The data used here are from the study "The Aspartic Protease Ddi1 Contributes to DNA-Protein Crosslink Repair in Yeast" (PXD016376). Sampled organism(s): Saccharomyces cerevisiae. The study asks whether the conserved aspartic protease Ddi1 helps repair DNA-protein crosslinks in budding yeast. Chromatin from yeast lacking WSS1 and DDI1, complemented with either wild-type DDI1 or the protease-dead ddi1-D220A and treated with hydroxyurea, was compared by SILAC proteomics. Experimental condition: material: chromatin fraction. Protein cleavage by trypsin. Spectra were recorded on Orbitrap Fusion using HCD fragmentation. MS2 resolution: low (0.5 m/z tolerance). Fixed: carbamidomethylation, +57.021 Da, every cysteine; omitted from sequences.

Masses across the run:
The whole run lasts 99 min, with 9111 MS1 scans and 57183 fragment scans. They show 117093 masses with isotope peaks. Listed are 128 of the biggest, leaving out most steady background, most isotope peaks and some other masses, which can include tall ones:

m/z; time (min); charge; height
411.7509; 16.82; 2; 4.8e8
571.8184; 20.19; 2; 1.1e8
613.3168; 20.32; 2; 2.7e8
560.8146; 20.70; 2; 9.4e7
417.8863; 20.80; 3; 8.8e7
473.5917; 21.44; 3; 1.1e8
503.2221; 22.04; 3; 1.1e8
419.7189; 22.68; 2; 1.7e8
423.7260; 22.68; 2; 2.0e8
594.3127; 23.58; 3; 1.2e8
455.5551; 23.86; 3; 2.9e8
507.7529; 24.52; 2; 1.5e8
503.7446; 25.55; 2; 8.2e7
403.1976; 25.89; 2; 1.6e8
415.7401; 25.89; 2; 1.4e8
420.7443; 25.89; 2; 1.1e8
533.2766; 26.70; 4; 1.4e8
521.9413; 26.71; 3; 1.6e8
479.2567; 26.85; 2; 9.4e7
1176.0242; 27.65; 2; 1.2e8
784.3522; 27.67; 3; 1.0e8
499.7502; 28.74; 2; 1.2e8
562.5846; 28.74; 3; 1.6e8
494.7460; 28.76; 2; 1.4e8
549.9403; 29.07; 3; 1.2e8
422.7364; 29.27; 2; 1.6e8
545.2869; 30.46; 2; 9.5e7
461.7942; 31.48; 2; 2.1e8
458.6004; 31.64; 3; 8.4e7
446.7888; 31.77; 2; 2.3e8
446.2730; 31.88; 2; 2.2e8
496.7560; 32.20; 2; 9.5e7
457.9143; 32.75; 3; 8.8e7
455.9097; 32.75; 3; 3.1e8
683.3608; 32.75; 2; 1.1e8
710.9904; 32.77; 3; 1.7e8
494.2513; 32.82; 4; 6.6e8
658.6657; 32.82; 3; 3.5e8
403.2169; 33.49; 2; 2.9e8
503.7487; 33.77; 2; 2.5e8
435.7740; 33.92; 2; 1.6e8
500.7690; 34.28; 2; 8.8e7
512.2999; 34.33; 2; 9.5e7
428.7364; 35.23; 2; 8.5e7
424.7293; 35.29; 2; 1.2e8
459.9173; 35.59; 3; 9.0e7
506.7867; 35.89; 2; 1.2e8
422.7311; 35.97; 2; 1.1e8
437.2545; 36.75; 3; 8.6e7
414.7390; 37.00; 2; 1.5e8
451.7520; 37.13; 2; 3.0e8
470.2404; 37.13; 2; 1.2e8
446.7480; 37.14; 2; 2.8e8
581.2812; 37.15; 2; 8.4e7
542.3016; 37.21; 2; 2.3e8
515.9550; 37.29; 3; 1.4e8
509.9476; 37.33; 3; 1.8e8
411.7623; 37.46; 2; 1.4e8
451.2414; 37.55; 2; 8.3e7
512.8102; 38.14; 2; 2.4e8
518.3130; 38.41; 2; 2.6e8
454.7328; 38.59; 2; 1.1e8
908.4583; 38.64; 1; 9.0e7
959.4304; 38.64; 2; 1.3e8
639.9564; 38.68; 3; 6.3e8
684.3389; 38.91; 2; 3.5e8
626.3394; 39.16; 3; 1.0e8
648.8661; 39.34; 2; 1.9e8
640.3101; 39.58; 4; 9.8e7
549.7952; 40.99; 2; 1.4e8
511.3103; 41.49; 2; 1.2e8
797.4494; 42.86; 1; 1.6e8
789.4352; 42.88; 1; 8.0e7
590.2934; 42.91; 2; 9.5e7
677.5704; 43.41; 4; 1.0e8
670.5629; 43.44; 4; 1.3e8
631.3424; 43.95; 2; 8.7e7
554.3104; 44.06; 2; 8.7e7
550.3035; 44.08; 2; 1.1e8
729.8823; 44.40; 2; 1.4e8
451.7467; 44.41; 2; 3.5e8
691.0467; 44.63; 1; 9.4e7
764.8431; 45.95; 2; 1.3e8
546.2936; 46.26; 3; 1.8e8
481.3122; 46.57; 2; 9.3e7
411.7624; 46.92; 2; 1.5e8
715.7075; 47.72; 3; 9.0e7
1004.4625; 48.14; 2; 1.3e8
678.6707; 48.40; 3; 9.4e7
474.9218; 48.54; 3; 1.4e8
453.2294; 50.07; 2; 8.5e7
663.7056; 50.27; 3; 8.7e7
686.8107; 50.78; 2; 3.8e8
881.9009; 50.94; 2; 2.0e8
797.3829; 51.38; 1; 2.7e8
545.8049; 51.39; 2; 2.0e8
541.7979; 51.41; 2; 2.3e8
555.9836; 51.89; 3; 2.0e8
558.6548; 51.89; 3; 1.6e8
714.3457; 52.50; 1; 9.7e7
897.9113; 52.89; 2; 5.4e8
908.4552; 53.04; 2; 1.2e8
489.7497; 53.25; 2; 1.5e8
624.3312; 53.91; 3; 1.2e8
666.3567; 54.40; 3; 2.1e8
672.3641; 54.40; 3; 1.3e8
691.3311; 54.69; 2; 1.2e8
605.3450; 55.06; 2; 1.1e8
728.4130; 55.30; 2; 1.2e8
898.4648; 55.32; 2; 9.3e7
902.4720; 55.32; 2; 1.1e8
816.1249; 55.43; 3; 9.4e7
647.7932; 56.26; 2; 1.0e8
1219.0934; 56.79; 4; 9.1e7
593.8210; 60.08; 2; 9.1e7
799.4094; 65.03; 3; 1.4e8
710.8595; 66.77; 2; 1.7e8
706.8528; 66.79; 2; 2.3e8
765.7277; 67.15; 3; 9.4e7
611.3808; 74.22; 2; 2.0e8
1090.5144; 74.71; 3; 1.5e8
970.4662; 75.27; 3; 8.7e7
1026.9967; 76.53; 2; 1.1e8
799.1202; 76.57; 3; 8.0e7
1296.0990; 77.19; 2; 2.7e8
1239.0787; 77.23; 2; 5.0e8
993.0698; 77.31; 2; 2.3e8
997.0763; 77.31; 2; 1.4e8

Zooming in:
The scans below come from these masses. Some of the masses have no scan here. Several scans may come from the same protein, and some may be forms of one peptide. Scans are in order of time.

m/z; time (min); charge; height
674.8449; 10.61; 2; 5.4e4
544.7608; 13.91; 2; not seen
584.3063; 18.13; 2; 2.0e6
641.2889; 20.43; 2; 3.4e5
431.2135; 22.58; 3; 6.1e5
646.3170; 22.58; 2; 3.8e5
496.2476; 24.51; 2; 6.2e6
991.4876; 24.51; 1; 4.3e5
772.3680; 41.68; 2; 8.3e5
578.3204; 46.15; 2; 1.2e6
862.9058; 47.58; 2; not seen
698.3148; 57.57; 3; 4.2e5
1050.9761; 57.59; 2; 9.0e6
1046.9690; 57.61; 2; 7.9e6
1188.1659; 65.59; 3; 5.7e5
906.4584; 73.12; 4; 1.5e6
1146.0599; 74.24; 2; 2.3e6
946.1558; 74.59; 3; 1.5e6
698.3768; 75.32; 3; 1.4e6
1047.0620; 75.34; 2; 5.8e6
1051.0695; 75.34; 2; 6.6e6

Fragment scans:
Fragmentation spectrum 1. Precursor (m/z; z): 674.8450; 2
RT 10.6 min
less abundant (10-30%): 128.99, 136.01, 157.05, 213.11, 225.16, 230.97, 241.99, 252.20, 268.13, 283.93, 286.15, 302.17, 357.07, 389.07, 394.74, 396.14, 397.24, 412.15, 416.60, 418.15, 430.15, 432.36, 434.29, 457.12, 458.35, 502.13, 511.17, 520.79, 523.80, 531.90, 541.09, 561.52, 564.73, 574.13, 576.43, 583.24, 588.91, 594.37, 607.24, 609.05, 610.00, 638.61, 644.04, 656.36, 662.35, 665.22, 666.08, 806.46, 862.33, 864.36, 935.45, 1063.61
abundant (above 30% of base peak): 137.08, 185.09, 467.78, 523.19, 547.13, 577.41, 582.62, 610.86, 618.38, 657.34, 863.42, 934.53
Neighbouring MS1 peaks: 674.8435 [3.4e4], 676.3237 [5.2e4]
Marked peaks: 252.20 = y2 +PK[Label:13C(6)15N(2)] | 418.15 = y3 +R[Label:13C(6)15N(4)] | 547.13 = y4 +E | 662.35 = y5 +D | 806.46 = y7 +GS | 863.42 = y8 +G | 432.36 = y8 2+ | 934.53 = y9 +A | 467.78 = y9 2+ | 1063.61 = y10 +E | 582.62 = y11 2+ +T | 618.38 = y12 2+ +A | 185.09 = b2 +LA | 286.15 = b3 +T | 137.08 = y1-H2O | 268.13 = b3-H2O | 157.05 = a2 | 666.08 = parent-H2O 2+ | 864.36 = y8 M+1 | 935.45 = y9 M+1
Proposed sequence: LATEAGGSDER[Label:13C(6)15N(4)]PK[Label:13C(6)15N(2)] [99%]
From: Chromatin structure-remodeling complex subunit RSC4 (RSC4, Q02206)

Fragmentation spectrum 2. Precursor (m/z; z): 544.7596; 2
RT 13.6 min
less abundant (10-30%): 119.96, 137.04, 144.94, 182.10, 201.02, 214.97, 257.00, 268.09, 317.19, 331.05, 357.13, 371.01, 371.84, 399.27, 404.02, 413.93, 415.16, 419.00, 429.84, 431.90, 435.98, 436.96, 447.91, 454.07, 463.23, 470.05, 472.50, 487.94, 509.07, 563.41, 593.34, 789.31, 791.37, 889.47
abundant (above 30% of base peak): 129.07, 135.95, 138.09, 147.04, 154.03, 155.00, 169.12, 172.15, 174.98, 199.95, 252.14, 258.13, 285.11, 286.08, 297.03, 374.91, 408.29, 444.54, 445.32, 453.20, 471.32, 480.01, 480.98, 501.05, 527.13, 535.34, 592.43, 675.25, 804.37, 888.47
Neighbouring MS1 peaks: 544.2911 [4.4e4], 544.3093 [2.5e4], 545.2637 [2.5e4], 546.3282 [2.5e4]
Marked peaks: 174.98 = y1 +R | 675.25 = y6 | 804.37 = y7 +E | 471.32 = y8 2+ +H | 285.11 = b2 +FH | 413.93 = b3 +E | 501.05 = b4 +S | 257.00 = a2 | 535.34 = parent-H2O 2+
Proposed sequence: FHESGNLER [95%]
From: tRNA wybutosine-synthesizing protein 2 (TRM12, Q04235)

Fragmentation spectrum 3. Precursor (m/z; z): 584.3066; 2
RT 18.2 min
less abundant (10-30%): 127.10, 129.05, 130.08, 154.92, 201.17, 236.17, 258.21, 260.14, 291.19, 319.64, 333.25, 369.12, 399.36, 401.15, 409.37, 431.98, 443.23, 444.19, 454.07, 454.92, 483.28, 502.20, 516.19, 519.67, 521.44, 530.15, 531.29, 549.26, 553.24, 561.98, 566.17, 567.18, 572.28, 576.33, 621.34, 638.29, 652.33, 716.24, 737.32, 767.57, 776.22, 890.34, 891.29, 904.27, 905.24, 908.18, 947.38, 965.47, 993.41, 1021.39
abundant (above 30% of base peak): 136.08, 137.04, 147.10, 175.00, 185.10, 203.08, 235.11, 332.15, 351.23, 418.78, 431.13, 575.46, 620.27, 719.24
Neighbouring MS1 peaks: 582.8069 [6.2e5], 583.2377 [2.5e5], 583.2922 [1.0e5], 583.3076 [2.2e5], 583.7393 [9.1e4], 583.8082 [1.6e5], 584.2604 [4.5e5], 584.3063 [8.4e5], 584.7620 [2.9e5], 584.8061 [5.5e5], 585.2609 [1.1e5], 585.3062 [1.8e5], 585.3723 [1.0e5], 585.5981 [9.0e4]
Marked peaks: 185.10 = y1 +R[Label:13C(6)15N(4)] | 351.23 = y2 +R[Label:13C(6)15N(4)] | 567.18 = y4 +SE | 638.29 = y5 +A | 319.64 = y5 2+ | 737.32 = y6 +V | 418.78 = y7 2+ +V | 203.08 = b2 +AM | 332.15 = b3 +E | 431.13 = b4 +V | 530.15 = b5 +V | 175.00 = a2 | 502.20 = a5 | 549.26 = y4-H2O or y9 2+ | 965.47 = y8 or b9-H2O | 575.46 = parent-H2O 2+
Proposed sequence: AMEVVASER[Label:13C(6)15N(4)]R[Label:13C(6)15N(4)] [99%]
From: Sphingolipid long chain base-responsive protein LSP1 (LSP1, Q12230)

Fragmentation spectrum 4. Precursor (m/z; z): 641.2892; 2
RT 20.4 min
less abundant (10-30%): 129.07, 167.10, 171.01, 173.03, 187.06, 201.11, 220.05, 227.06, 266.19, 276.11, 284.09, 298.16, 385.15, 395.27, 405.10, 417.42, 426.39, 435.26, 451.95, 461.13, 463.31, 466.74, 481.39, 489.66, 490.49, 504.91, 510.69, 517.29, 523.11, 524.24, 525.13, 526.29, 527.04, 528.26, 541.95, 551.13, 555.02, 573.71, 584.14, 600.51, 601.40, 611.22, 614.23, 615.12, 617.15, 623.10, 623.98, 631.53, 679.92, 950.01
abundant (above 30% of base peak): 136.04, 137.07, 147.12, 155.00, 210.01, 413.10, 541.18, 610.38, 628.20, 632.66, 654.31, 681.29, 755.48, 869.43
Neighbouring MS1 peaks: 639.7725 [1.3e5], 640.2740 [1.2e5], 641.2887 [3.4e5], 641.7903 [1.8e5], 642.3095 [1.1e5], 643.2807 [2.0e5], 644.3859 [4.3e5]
Marked peaks: 147.12 = y1 +K | 276.11 = y2 +E | 541.18 = y4 +QH | 654.31 = y5 +L | 755.48 = y6 +T | 869.43 = y7 +N | 435.26 = y7 2+ | 528.26 = y9 2+ +GE | 227.06 = b2 +[Gln->pyro-Glu]-QD | 284.09 = b3 +G | 628.20 = b6 +ENT | 129.07 = y1-H2O | 524.24 = y4-NH3 | 210.01 = b2-NH3 | 385.15 = a4 | 413.10 = b4 or y3 | 632.66 = parent-H2O 2+
Proposed sequence: [Gln->pyro-Glu]-QDGENTLQHEK [99%]
From: Nucleoporin NUP145 (NUP145, P49687)

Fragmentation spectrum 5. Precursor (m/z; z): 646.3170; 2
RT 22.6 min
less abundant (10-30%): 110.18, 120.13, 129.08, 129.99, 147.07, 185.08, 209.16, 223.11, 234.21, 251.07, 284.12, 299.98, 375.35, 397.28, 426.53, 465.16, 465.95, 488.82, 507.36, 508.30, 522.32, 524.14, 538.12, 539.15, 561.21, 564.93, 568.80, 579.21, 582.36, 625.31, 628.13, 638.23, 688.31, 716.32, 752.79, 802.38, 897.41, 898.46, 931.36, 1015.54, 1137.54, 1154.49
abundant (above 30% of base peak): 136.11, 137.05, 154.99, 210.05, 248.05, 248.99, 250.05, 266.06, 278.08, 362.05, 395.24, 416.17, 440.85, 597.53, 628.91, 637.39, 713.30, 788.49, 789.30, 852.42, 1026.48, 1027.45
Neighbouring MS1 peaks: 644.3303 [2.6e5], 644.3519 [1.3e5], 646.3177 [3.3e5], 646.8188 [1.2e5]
Marked peaks: 147.07 = y1 +K | 395.24 = y3 +FT | 524.14 = y4 +E | 625.31 = y5 +T | 1026.48 = y9 | 1154.49 = y10 +Q | 266.06 = b2 +HQ | 897.41 = b8 | 129.08 = y1-H2O | 1137.54 = y10-NH3 | 248.05 = y2 or b2-H2O | 637.39 = parent-H2O 2+ | 120.13 = immonium F | 898.46 = b8 M+1 | 1027.45 = y9 M+1
Proposed sequence: HQSNSITEFTK [99%]
From: tRNA wybutosine-synthesizing protein 2 (TRM12, Q04235)

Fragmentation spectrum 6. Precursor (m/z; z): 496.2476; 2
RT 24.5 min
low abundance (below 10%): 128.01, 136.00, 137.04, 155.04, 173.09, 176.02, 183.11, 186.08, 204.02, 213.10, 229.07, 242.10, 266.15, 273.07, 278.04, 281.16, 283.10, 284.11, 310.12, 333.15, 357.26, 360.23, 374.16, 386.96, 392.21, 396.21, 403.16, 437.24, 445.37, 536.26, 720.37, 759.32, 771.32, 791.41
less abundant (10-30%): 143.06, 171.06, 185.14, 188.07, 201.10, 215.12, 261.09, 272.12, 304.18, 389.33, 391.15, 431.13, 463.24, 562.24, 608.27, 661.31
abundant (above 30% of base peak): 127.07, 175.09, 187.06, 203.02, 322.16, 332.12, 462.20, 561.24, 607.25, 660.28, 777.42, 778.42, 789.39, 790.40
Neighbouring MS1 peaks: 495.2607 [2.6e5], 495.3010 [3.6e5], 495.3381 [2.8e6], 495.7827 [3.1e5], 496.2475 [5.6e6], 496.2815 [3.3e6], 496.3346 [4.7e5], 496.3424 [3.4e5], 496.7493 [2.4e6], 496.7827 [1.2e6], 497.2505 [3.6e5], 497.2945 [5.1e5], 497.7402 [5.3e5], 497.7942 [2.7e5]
Compared with scan 3, this peptide measures about 176.12 Da lighter. The peaks in common include scan 3's b2, b3 and b4. Shifted by that mass: that scan's y4 to 391.15 (y3 here), y5 to 462.20 (y4 here), y6 to 561.24 (y5 here).
Marked peaks: 304.18 = y2 +ER | 391.15 = y3 +S | 462.20 = y4 +A | 561.24 = y5 +V | 281.16 = y5 2+ | 660.28 = y6 +V | 789.39 = y7 +E | 203.02 = b2 +AM | 332.12 = b3 +E | 431.13 = b4 +V | 374.16 = y3-NH3 | 272.12 = y5-H2O 2+ | 771.32 = y7-H2O | 185.14 = b2-H2O | 403.16 = a4 | 175.09 = y1 or a2 | 392.21 = y3 M+1 | 463.24 = y4 M+1 | 562.24 = y5 M+1 | 661.31 = y6 M+1 | 790.40 = y7 M+1
Proposed sequence: AMEVVASER [99%]
From: Sphingolipid long chain base-responsive protein LSP1 (LSP1, Q12230)

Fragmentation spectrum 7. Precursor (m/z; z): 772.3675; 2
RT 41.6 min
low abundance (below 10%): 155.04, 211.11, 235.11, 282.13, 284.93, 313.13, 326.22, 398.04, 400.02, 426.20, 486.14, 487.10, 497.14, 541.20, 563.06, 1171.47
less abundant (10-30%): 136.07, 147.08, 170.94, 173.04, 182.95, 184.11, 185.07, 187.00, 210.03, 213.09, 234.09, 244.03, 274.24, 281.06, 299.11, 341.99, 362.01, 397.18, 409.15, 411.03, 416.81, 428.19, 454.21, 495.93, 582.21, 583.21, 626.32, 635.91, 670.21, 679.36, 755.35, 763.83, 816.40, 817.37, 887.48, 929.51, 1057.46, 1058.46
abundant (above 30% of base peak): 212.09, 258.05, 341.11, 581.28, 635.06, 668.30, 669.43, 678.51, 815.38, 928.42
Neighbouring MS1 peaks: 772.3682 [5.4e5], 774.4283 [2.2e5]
Marked peaks: 147.08 = y1 +K | 234.09 = y2 +S | 397.18 = y3 +Y | 581.28 = y5 +PS | 668.30 = y6 +S | 815.38 = y7 +F | 928.42 = y8 +I | 1057.46 = y9 +E | 1171.47 = y10 +N | 635.06 = y11 2+ +P | 678.51 = y12 2+ +S | 487.10 = b5 | 258.05 = b3-H2O | 136.07 = immonium Y | 582.21 = y5 M+1 | 816.40 = y7 M+1 | 929.51 = y8 M+1 | 1058.46 = y9 M+1
Proposed sequence: STSPNEIFSPSYSK [99%]
From: Nucleoporin NUP145 (NUP145, P49687)

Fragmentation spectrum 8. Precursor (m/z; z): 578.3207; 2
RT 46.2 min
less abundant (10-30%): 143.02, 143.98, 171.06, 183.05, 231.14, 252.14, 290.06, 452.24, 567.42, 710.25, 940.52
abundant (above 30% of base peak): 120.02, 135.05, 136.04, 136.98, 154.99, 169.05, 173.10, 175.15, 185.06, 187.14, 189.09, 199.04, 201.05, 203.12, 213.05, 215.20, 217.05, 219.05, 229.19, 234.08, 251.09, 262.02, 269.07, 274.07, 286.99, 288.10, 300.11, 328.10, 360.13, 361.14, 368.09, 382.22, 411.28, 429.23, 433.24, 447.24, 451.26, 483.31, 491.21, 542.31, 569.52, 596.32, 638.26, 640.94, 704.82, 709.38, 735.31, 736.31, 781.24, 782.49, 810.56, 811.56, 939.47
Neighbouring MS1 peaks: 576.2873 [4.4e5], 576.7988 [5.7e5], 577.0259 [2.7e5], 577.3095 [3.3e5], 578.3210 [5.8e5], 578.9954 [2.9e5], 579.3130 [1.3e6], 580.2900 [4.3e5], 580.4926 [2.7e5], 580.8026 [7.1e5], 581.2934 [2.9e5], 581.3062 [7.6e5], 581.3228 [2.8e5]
Marked peaks: 154.99 = y1 +K[Label:13C(6)15N(2)] | 269.07 = y2 +N | 382.22 = y3 +I | 483.31 = y4 +T | 596.32 = y5 +L | 709.38 = y6 +L | 810.56 = y7 +T | 939.47 = y8 +E | 217.05 = b2 +DT | 447.24 = b4 +ET | 251.09 = y2-H2O | 199.04 = b2-H2O | 328.10 = b3-H2O | 189.09 = a2 | 569.52 = parent-H2O 2+ | 710.25 = y6 M+1
Proposed sequence: DTETLLTINK[Label:13C(6)15N(2)] [99%]
From: Chromatin structure-remodeling complex subunit RSC4 (RSC4, Q02206)

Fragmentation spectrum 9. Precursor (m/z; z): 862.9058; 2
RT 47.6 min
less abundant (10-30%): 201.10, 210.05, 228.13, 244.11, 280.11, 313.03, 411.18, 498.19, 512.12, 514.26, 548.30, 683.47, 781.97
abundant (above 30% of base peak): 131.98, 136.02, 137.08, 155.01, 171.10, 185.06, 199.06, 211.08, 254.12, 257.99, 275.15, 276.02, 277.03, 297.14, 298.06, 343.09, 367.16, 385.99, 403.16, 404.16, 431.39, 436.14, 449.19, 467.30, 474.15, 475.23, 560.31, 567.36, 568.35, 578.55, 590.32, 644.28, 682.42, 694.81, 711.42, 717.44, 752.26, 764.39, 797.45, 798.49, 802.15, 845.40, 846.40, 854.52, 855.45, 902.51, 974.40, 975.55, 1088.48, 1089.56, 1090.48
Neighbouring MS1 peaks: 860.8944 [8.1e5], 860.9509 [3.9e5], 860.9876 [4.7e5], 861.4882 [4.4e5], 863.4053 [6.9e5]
Marked peaks: 155.01 = y1 +K[Label:13C(6)15N(2)] | 254.12 = y2 +V | 367.16 = y3 +I | 567.36 = y5 +SL | 682.42 = y6 +D | 845.40 = y7 +Y | 974.40 = y8 +E | 1088.48 = y9 +N | 275.15 = b2 +NC | 403.16 = b3 +Q | 474.15 = b4 +A | 257.99 = b2-NH3 | 136.02 = immonium Y
Proposed sequence: NCQAYNEYDSLIVK[Label:13C(6)15N(2)] [99%]
From: Chromatin structure-remodeling complex subunit RSC4 (RSC4, Q02206)

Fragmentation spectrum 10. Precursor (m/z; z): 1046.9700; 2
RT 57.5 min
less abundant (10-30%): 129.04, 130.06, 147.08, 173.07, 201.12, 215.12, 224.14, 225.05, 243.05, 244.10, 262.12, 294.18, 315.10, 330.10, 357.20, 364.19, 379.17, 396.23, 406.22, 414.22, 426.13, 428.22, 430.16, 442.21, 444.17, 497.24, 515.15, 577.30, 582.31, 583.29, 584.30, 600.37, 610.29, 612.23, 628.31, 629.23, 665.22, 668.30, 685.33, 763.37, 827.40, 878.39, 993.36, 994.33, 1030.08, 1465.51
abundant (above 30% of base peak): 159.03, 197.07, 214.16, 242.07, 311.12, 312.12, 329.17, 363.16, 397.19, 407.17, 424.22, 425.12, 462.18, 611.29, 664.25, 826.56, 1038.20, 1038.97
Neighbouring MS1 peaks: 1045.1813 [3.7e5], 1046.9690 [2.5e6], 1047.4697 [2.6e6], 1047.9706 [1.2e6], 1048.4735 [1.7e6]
Marked peaks: 147.08 = y1 +K | 262.12 = y2 +D | 363.16 = y3 +T | 462.18 = y4 +V | 577.30 = y5 +D | 664.25 = y6 +S | 763.37 = y7 +V | 878.39 = y8 +D | 993.36 = y9 +D | 497.24 = y9 2+ | 1465.51 = y14 | 826.56 = y15 2+ +W | 242.07 = b2 +QL | 329.17 = b3 +S | 442.21 = b4 +L | 628.31 = b5 +W | 685.33 = b6 +G | 129.04 = y1-H2O | 444.17 = y4-H2O | 224.14 = b2-H2O | 225.05 = b2-NH3 | 311.12 = b3-H2O | 424.22 = b4-H2O | 610.29 = b5-H2O | 611.29 = b5-NH3 | 668.30 = b6-NH3 | 214.16 = a2 | 414.22 = a4 | 600.37 = a5 | 1038.20 = parent-H2O 2+ | 159.03 = immonium W | 364.19 = y3 M+1 | 612.23 = b5-NH3 M+1 | 629.23 = b5 M+1 | 665.22 = y6 M+1 | 994.33 = y9 M+1
Proposed sequence: QLSLWGADNDDDVSDVTDK [99%]
From: Sphingolipid long chain base-responsive protein LSP1 (LSP1, Q12230)

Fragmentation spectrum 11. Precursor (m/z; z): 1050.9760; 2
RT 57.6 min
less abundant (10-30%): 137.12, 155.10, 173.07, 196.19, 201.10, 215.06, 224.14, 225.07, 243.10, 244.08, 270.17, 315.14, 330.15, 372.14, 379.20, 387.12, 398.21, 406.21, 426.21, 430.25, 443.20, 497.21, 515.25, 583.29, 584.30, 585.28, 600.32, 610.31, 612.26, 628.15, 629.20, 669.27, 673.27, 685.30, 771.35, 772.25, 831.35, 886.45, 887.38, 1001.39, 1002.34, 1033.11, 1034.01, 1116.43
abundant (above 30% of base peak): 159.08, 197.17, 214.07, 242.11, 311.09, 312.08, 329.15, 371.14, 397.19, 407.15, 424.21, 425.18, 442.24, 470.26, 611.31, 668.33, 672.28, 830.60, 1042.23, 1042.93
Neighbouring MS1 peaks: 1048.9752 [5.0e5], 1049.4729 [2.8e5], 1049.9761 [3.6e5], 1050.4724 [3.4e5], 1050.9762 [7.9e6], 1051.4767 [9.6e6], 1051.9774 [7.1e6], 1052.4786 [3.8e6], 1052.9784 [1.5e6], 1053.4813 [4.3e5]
Compared with scan 10, this peptide measures about 8.01 Da heavier. Shared peaks include scan 10's b2, b3, b4 and b6. Moved by the same mass: that scan's y1 to 155.10, y2 to 270.17, y3 to 371.14, y4 to 470.26, y5 to 585.28.
Marked peaks: 155.10 = y1 +K[Label:13C(6)15N(2)] | 270.17 = y2 +D | 371.14 = y3 +T | 470.26 = y4 +V | 585.28 = y5 +D | 672.28 = y6 +S | 771.35 = y7 +V | 886.45 = y8 +D | 1001.39 = y9 +D | 1116.43 = y10 +D | 830.60 = y15 2+ | 242.11 = b2 +QL | 329.15 = b3 +S | 442.24 = b4 +L | 685.30 = b6 +WG | 137.12 = y1-H2O | 224.14 = b2-H2O | 311.09 = b3-H2O | 424.21 = b4-H2O | 425.18 = b4-NH3 | 610.31 = b5-H2O | 611.31 = b5-NH3 | 668.33 = b6-NH3 | 214.07 = a2 | 600.32 = a5 | 1042.23 = parent-H2O 2+ | 1042.93 = parent-NH3 2+ | 159.08 = immonium W | 372.14 = y3 M+1 | 426.21 = b4-NH3 M+1 | 612.26 = b5-NH3 M+1 | 669.27 = b6-NH3 M+1 | 772.25 = y7 M+1 | 887.38 = y8 M+1 | 1002.34 = y9 M+1
Proposed sequence: QLSLWGADNDDDVSDVTDK[Label:13C(6)15N(2)] [99%]
From: Sphingolipid long chain base-responsive protein LSP1 (LSP1, Q12230)

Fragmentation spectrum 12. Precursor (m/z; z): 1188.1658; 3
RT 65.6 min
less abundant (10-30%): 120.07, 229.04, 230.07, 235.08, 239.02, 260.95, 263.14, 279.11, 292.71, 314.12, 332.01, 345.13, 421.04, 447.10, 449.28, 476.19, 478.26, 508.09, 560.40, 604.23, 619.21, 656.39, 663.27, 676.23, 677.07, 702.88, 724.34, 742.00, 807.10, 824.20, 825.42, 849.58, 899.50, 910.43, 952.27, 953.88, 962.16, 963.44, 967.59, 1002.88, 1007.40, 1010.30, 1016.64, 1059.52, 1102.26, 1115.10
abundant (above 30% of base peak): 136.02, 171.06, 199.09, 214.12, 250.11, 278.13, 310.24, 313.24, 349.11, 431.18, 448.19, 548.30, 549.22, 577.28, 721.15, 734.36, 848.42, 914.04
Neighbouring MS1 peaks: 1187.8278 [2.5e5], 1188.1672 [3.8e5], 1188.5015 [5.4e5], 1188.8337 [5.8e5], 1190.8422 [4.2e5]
Marked peaks: 310.24 = y2 +YK | 447.10 = y3 +H | 548.30 = y4 +T | 663.27 = y5 +D | 734.36 = y6 +A | 848.42 = y7 +N | 963.44 = y8 +N[Deamidated] | 656.39 = y11 2+ +SNF | 742.00 = y13 2+ +NG | 1002.88 = y17 2+ | 199.09 = b2 +VV | 313.24 = b3 +N | 476.19 = b4 +Y | 171.06 = a2 | 120.07 = immonium F | 136.02 = immonium Y | 849.58 = y7 M+1
Proposed sequence: VVNYAEYDNDLFDEFNMNGSNFN[Deamidated]NADTHYK at M+1 [25%]; VVNYAEYDNDLFDEFNMN[Deamidated]GSNFNNADTHYK at M+1 [25%]; VVNYAEYDNDLFDEFNMNGSNFNN[Deamidated]ADTHYK at M+1 [20%]; VVNYAEYDNDLFDEFNMNGSN[Deamidated]FNNADTHYK at M+1 [10%]
From: Chromatin structure-remodeling complex subunit SFH1 (SFH1, Q06168), if the peptide is right

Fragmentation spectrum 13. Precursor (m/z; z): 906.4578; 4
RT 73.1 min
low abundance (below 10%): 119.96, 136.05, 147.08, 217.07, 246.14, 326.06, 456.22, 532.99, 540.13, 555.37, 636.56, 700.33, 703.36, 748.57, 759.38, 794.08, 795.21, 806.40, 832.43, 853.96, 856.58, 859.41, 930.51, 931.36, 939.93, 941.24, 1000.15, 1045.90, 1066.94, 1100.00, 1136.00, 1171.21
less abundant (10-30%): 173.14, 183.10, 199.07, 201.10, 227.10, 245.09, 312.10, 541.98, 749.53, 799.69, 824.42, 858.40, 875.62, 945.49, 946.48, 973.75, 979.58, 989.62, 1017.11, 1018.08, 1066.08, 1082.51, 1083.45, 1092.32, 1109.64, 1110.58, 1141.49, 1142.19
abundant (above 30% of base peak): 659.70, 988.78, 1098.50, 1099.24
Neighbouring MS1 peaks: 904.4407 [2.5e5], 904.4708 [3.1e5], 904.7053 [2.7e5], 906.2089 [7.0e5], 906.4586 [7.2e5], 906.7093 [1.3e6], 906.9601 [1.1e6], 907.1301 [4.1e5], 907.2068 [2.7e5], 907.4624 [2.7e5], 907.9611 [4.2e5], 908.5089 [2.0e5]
Marked peaks: 147.08 = y1 +K | 858.40 = y8 | 945.49 = y9 +S | 1082.51 = y10 +H | 541.98 = y10 2+ | 794.08 = y14 2+ | 875.62 = y15 2+ +Y | 939.93 = y16 2+ +E | 988.78 = y17 2+ +P | 659.70 = y17 3+ | 1109.64 = y19 2+ +EL | 1017.11 = y26 3+ | 1066.08 = y27 3+ +F | 1098.50 = y28 3+ +P | 1141.49 = y29 3+ +E | 201.10 = b2 +LS | 979.58 = y17-H2O 2+ | 183.10 = b2-H2O | 312.10 = b3-H2O | 173.14 = a2 | 806.40 = a7 | 119.96 = immonium F | 136.05 = immonium Y | 859.41 = y8 M+1 | 1083.45 = y10 M+1
Proposed sequence: LSEPFMELVDKDELPEYYEIVHSPMALSIVK at M+1 [99%]
From: Chromatin structure-remodeling complex subunit RSC4 (RSC4, Q02206)

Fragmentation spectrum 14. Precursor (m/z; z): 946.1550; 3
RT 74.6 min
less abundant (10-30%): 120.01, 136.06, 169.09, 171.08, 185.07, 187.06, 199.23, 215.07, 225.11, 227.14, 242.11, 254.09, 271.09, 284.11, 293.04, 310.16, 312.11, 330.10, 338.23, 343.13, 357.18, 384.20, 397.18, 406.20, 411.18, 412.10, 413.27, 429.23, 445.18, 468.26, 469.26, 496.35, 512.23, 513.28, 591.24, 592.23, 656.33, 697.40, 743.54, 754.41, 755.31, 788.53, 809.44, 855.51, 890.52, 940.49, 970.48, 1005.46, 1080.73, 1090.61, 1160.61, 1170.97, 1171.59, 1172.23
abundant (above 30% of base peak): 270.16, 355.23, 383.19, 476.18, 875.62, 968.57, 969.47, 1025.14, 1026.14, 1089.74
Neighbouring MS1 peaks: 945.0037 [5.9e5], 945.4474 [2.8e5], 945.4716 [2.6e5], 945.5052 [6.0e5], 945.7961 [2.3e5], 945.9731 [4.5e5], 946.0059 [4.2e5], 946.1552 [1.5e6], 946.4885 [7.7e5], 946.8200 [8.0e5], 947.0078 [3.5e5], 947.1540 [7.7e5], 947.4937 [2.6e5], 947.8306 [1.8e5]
Marked peaks: 185.07 = y1 +R[Label:13C(6)15N(4)] | 476.18 = y3 +QY | 591.24 = y4 +D | 754.41 = y5 +Y | 890.52 = y6 +K[Label:13C(6)15N(2)] | 1005.46 = y7 +D | 697.40 = y10 2+ +QFI | 875.62 = y13 2+ +LQD | 968.57 = y15 2+ +GE | 1025.14 = y16 2+ +L | 1089.74 = y17 2+ +E | 1170.97 = y18 2+ +Y | 171.08 = b2 +LG | 270.16 = b3 +V | 383.19 = b4 +L | 496.35 = b5 +I | 788.53 = b7 +YE | 1172.23 = b20-H2O 2+ | 242.11 = a3 | 355.23 = a4 | 120.01 = immonium F | 136.06 = immonium Y | 384.20 = b4 M+1
Proposed sequence: LGVLIYELGELQDQFIDK[Label:13C(6)15N(2)]YDQYR[Label:13C(6)15N(4)] [99%]
From: Sphingolipid long chain base-responsive protein LSP1 (LSP1, Q12230)

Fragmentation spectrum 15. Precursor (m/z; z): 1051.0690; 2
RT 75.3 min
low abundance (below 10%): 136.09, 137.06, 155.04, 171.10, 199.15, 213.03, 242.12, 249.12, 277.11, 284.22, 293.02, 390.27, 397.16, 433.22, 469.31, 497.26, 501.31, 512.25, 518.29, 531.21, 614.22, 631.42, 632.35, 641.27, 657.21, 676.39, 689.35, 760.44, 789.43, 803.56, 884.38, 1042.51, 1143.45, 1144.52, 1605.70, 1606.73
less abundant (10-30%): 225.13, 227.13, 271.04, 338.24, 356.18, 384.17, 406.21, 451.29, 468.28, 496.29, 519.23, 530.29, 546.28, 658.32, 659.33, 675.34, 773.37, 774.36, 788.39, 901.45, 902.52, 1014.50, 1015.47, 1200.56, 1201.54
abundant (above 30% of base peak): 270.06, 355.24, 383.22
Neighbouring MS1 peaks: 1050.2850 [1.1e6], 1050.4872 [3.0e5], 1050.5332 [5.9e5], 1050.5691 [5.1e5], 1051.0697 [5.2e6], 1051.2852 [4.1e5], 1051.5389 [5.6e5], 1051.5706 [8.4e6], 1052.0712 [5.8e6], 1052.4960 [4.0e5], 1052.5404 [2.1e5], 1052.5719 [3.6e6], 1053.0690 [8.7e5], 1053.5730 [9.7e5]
Compared with scan 14, the neutral mass is about 735.32 Da lighter. Shared peaks include that scan's b2, b5 and b7. Shifted by that mass, divided by the ion's charge: that scan's y6 to 155.04 (y1 here), y7 to 270.06 (y2 here), y16 2+ to 657.21 (y11 2+ here), y18 2+ to 803.56 (y13 2+ here).
Marked peaks: 155.04 = y1 +K[Label:13C(6)15N(2)] | 270.06 = y2 +D | 530.29 = y4 +FI | 658.32 = y5 +Q | 773.37 = y6 +D | 1014.50 = y8 +LQ | 1143.45 = y9 +E | 1200.56 = y10 +G | 657.21 = y11 2+ +L | 1605.70 = y13 +YE | 803.56 = y13 2+ | 171.10 = b2 +LG | 496.29 = b5 +VLI | 659.33 = b6 +Y | 788.39 = b7 +E | 137.06 = y1-H2O | 512.25 = y4-H2O | 884.38 = y7-NH3 | 242.12 = a3 | 355.24 = a4 | 468.28 = a5 | 631.42 = a6 | 760.44 = a7 | 383.22 = y3 or b4 | 901.45 = y7 or b8 | 136.09 = immonium Y | 497.26 = b5 M+1 | 531.21 = y4 M+1 | 789.43 = b7 M+1 | 1015.47 = y8 M+1 | 1201.54 = y10 M+1
Proposed sequence: LGVLIYELGELQDQFIDK[Label:13C(6)15N(2)] [99%]
From: Sphingolipid long chain base-responsive protein LSP1 (LSP1, Q12230)

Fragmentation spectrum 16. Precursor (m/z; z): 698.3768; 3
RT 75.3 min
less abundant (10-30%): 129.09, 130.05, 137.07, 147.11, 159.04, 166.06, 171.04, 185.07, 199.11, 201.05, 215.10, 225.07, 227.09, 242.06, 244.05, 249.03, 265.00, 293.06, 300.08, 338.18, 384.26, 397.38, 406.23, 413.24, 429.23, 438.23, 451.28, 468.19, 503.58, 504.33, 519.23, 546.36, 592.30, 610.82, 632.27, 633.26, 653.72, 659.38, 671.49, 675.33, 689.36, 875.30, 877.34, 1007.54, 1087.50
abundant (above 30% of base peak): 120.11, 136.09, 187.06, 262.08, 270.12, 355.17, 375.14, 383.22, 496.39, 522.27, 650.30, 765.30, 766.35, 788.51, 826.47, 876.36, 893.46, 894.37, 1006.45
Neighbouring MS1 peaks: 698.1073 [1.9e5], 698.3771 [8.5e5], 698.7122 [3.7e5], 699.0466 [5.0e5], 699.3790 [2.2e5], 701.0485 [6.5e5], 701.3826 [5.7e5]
Relative to scan 15, the neutral mass is about 8.01 Da lighter. The peaks in common include scan 15's b2, b5, b6 and b7. Shifted by that mass: that scan's y1 to 147.11, y2 to 262.08, y4 to 522.27, y5 to 650.30, y6 to 765.30.
Marked peaks: 147.11 = y1 +K | 262.08 = y2 +D | 375.14 = y3 +I | 522.27 = y4 +F | 650.30 = y5 +Q | 765.30 = y6 +D | 893.46 = y7 +Q | 1006.45 = y8 +L | 171.04 = b2 +LG | 270.12 = b3 +V | 383.22 = b4 +L | 496.39 = b5 +I | 659.38 = b6 +Y | 788.51 = b7 +E | 1087.50 = b10 +LGE | 129.09 = y1-H2O | 130.05 = y1-NH3 | 244.05 = y2-H2O | 632.27 = y5-H2O | 876.36 = y7-NH3 | 242.06 = a3 | 120.11 = immonium F | 136.09 = immonium Y | 384.26 = b4 M+1 | 766.35 = y6 M+1 | 877.34 = y7-NH3 M+1 | 894.37 = y7 M+1 | 1007.54 = y8 M+1
Proposed sequence: LGVLIYELGELQDQFIDK [99%]
From: Sphingolipid long chain base-responsive protein LSP1 (LSP1, Q12230)

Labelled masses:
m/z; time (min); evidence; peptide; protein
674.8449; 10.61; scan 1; LATEAGGSDER[Label:13C(6)15N(4)]PK[Label:13C(6)15N(2)]; RSC4
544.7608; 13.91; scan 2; FHESGNLER; TRM12
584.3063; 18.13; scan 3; AMEVVASER[Label:13C(6)15N(4)]R[Label:13C(6)15N(4)]; LSP1
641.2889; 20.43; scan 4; [Gln->pyro-Glu]-QDGENTLQHEK; NUP145
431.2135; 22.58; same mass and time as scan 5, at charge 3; HQSNSITEFTK; TRM12
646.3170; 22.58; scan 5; HQSNSITEFTK; TRM12
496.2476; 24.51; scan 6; AMEVVASER; LSP1
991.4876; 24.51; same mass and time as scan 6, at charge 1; AMEVVASER; LSP1
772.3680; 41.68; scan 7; STSPNEIFSPSYSK; NUP145
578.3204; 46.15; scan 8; DTETLLTINK[Label:13C(6)15N(2)]; RSC4
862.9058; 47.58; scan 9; NCQAYNEYDSLIVK[Label:13C(6)15N(2)]; RSC4
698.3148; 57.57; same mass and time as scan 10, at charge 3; QLSLWGADNDDDVSDVTDK; LSP1
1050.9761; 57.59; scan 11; QLSLWGADNDDDVSDVTDK[Label:13C(6)15N(2)]; LSP1
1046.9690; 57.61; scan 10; QLSLWGADNDDDVSDVTDK; LSP1
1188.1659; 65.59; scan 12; VVNYAEYDNDLFDEFNMNGSNFN[Deamidated]NADTHYK at M+1 (only a guess); SFH1, if the peptide is right
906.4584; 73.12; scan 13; LSEPFMELVDKDELPEYYEIVHSPMALSIVK at M+1; RSC4
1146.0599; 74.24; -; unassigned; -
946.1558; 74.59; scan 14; LGVLIYELGELQDQFIDK[Label:13C(6)15N(2)]YDQYR[Label:13C(6)15N(4)]; LSP1
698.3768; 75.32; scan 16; LGVLIYELGELQDQFIDK; LSP1
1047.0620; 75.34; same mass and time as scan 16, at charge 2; LGVLIYELGELQDQFIDK; LSP1
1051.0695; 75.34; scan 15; LGVLIYELGELQDQFIDK[Label:13C(6)15N(2)]; LSP1

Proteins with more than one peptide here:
- Scans 1, 8, 9 and 13: 4 peptides of Chromatin structure-remodeling complex subunit RSC4 (RSC4, Q02206). These scans cover residues 8-20, 129-142, 209-239 and 521-530 of its 625 residues.
- Scans 2 and 5: 2 peptides of tRNA wybutosine-synthesizing protein 2 (TRM12, Q04235). These scans cover residues 69-77 and 84-94 of its 462 residues.
- Scans 3, 6, 10, 11, 14, 15 and 16: 5 peptides of Sphingolipid long chain base-responsive protein LSP1 (LSP1, Q12230). These scans cover residues 71-80 and 85-126 of its 341 residues.
- Scans 4 and 7: 2 peptides of Nucleoporin NUP145 (NUP145, P49687). These scans cover residues 306-319 and 445-455 of its 1317 residues.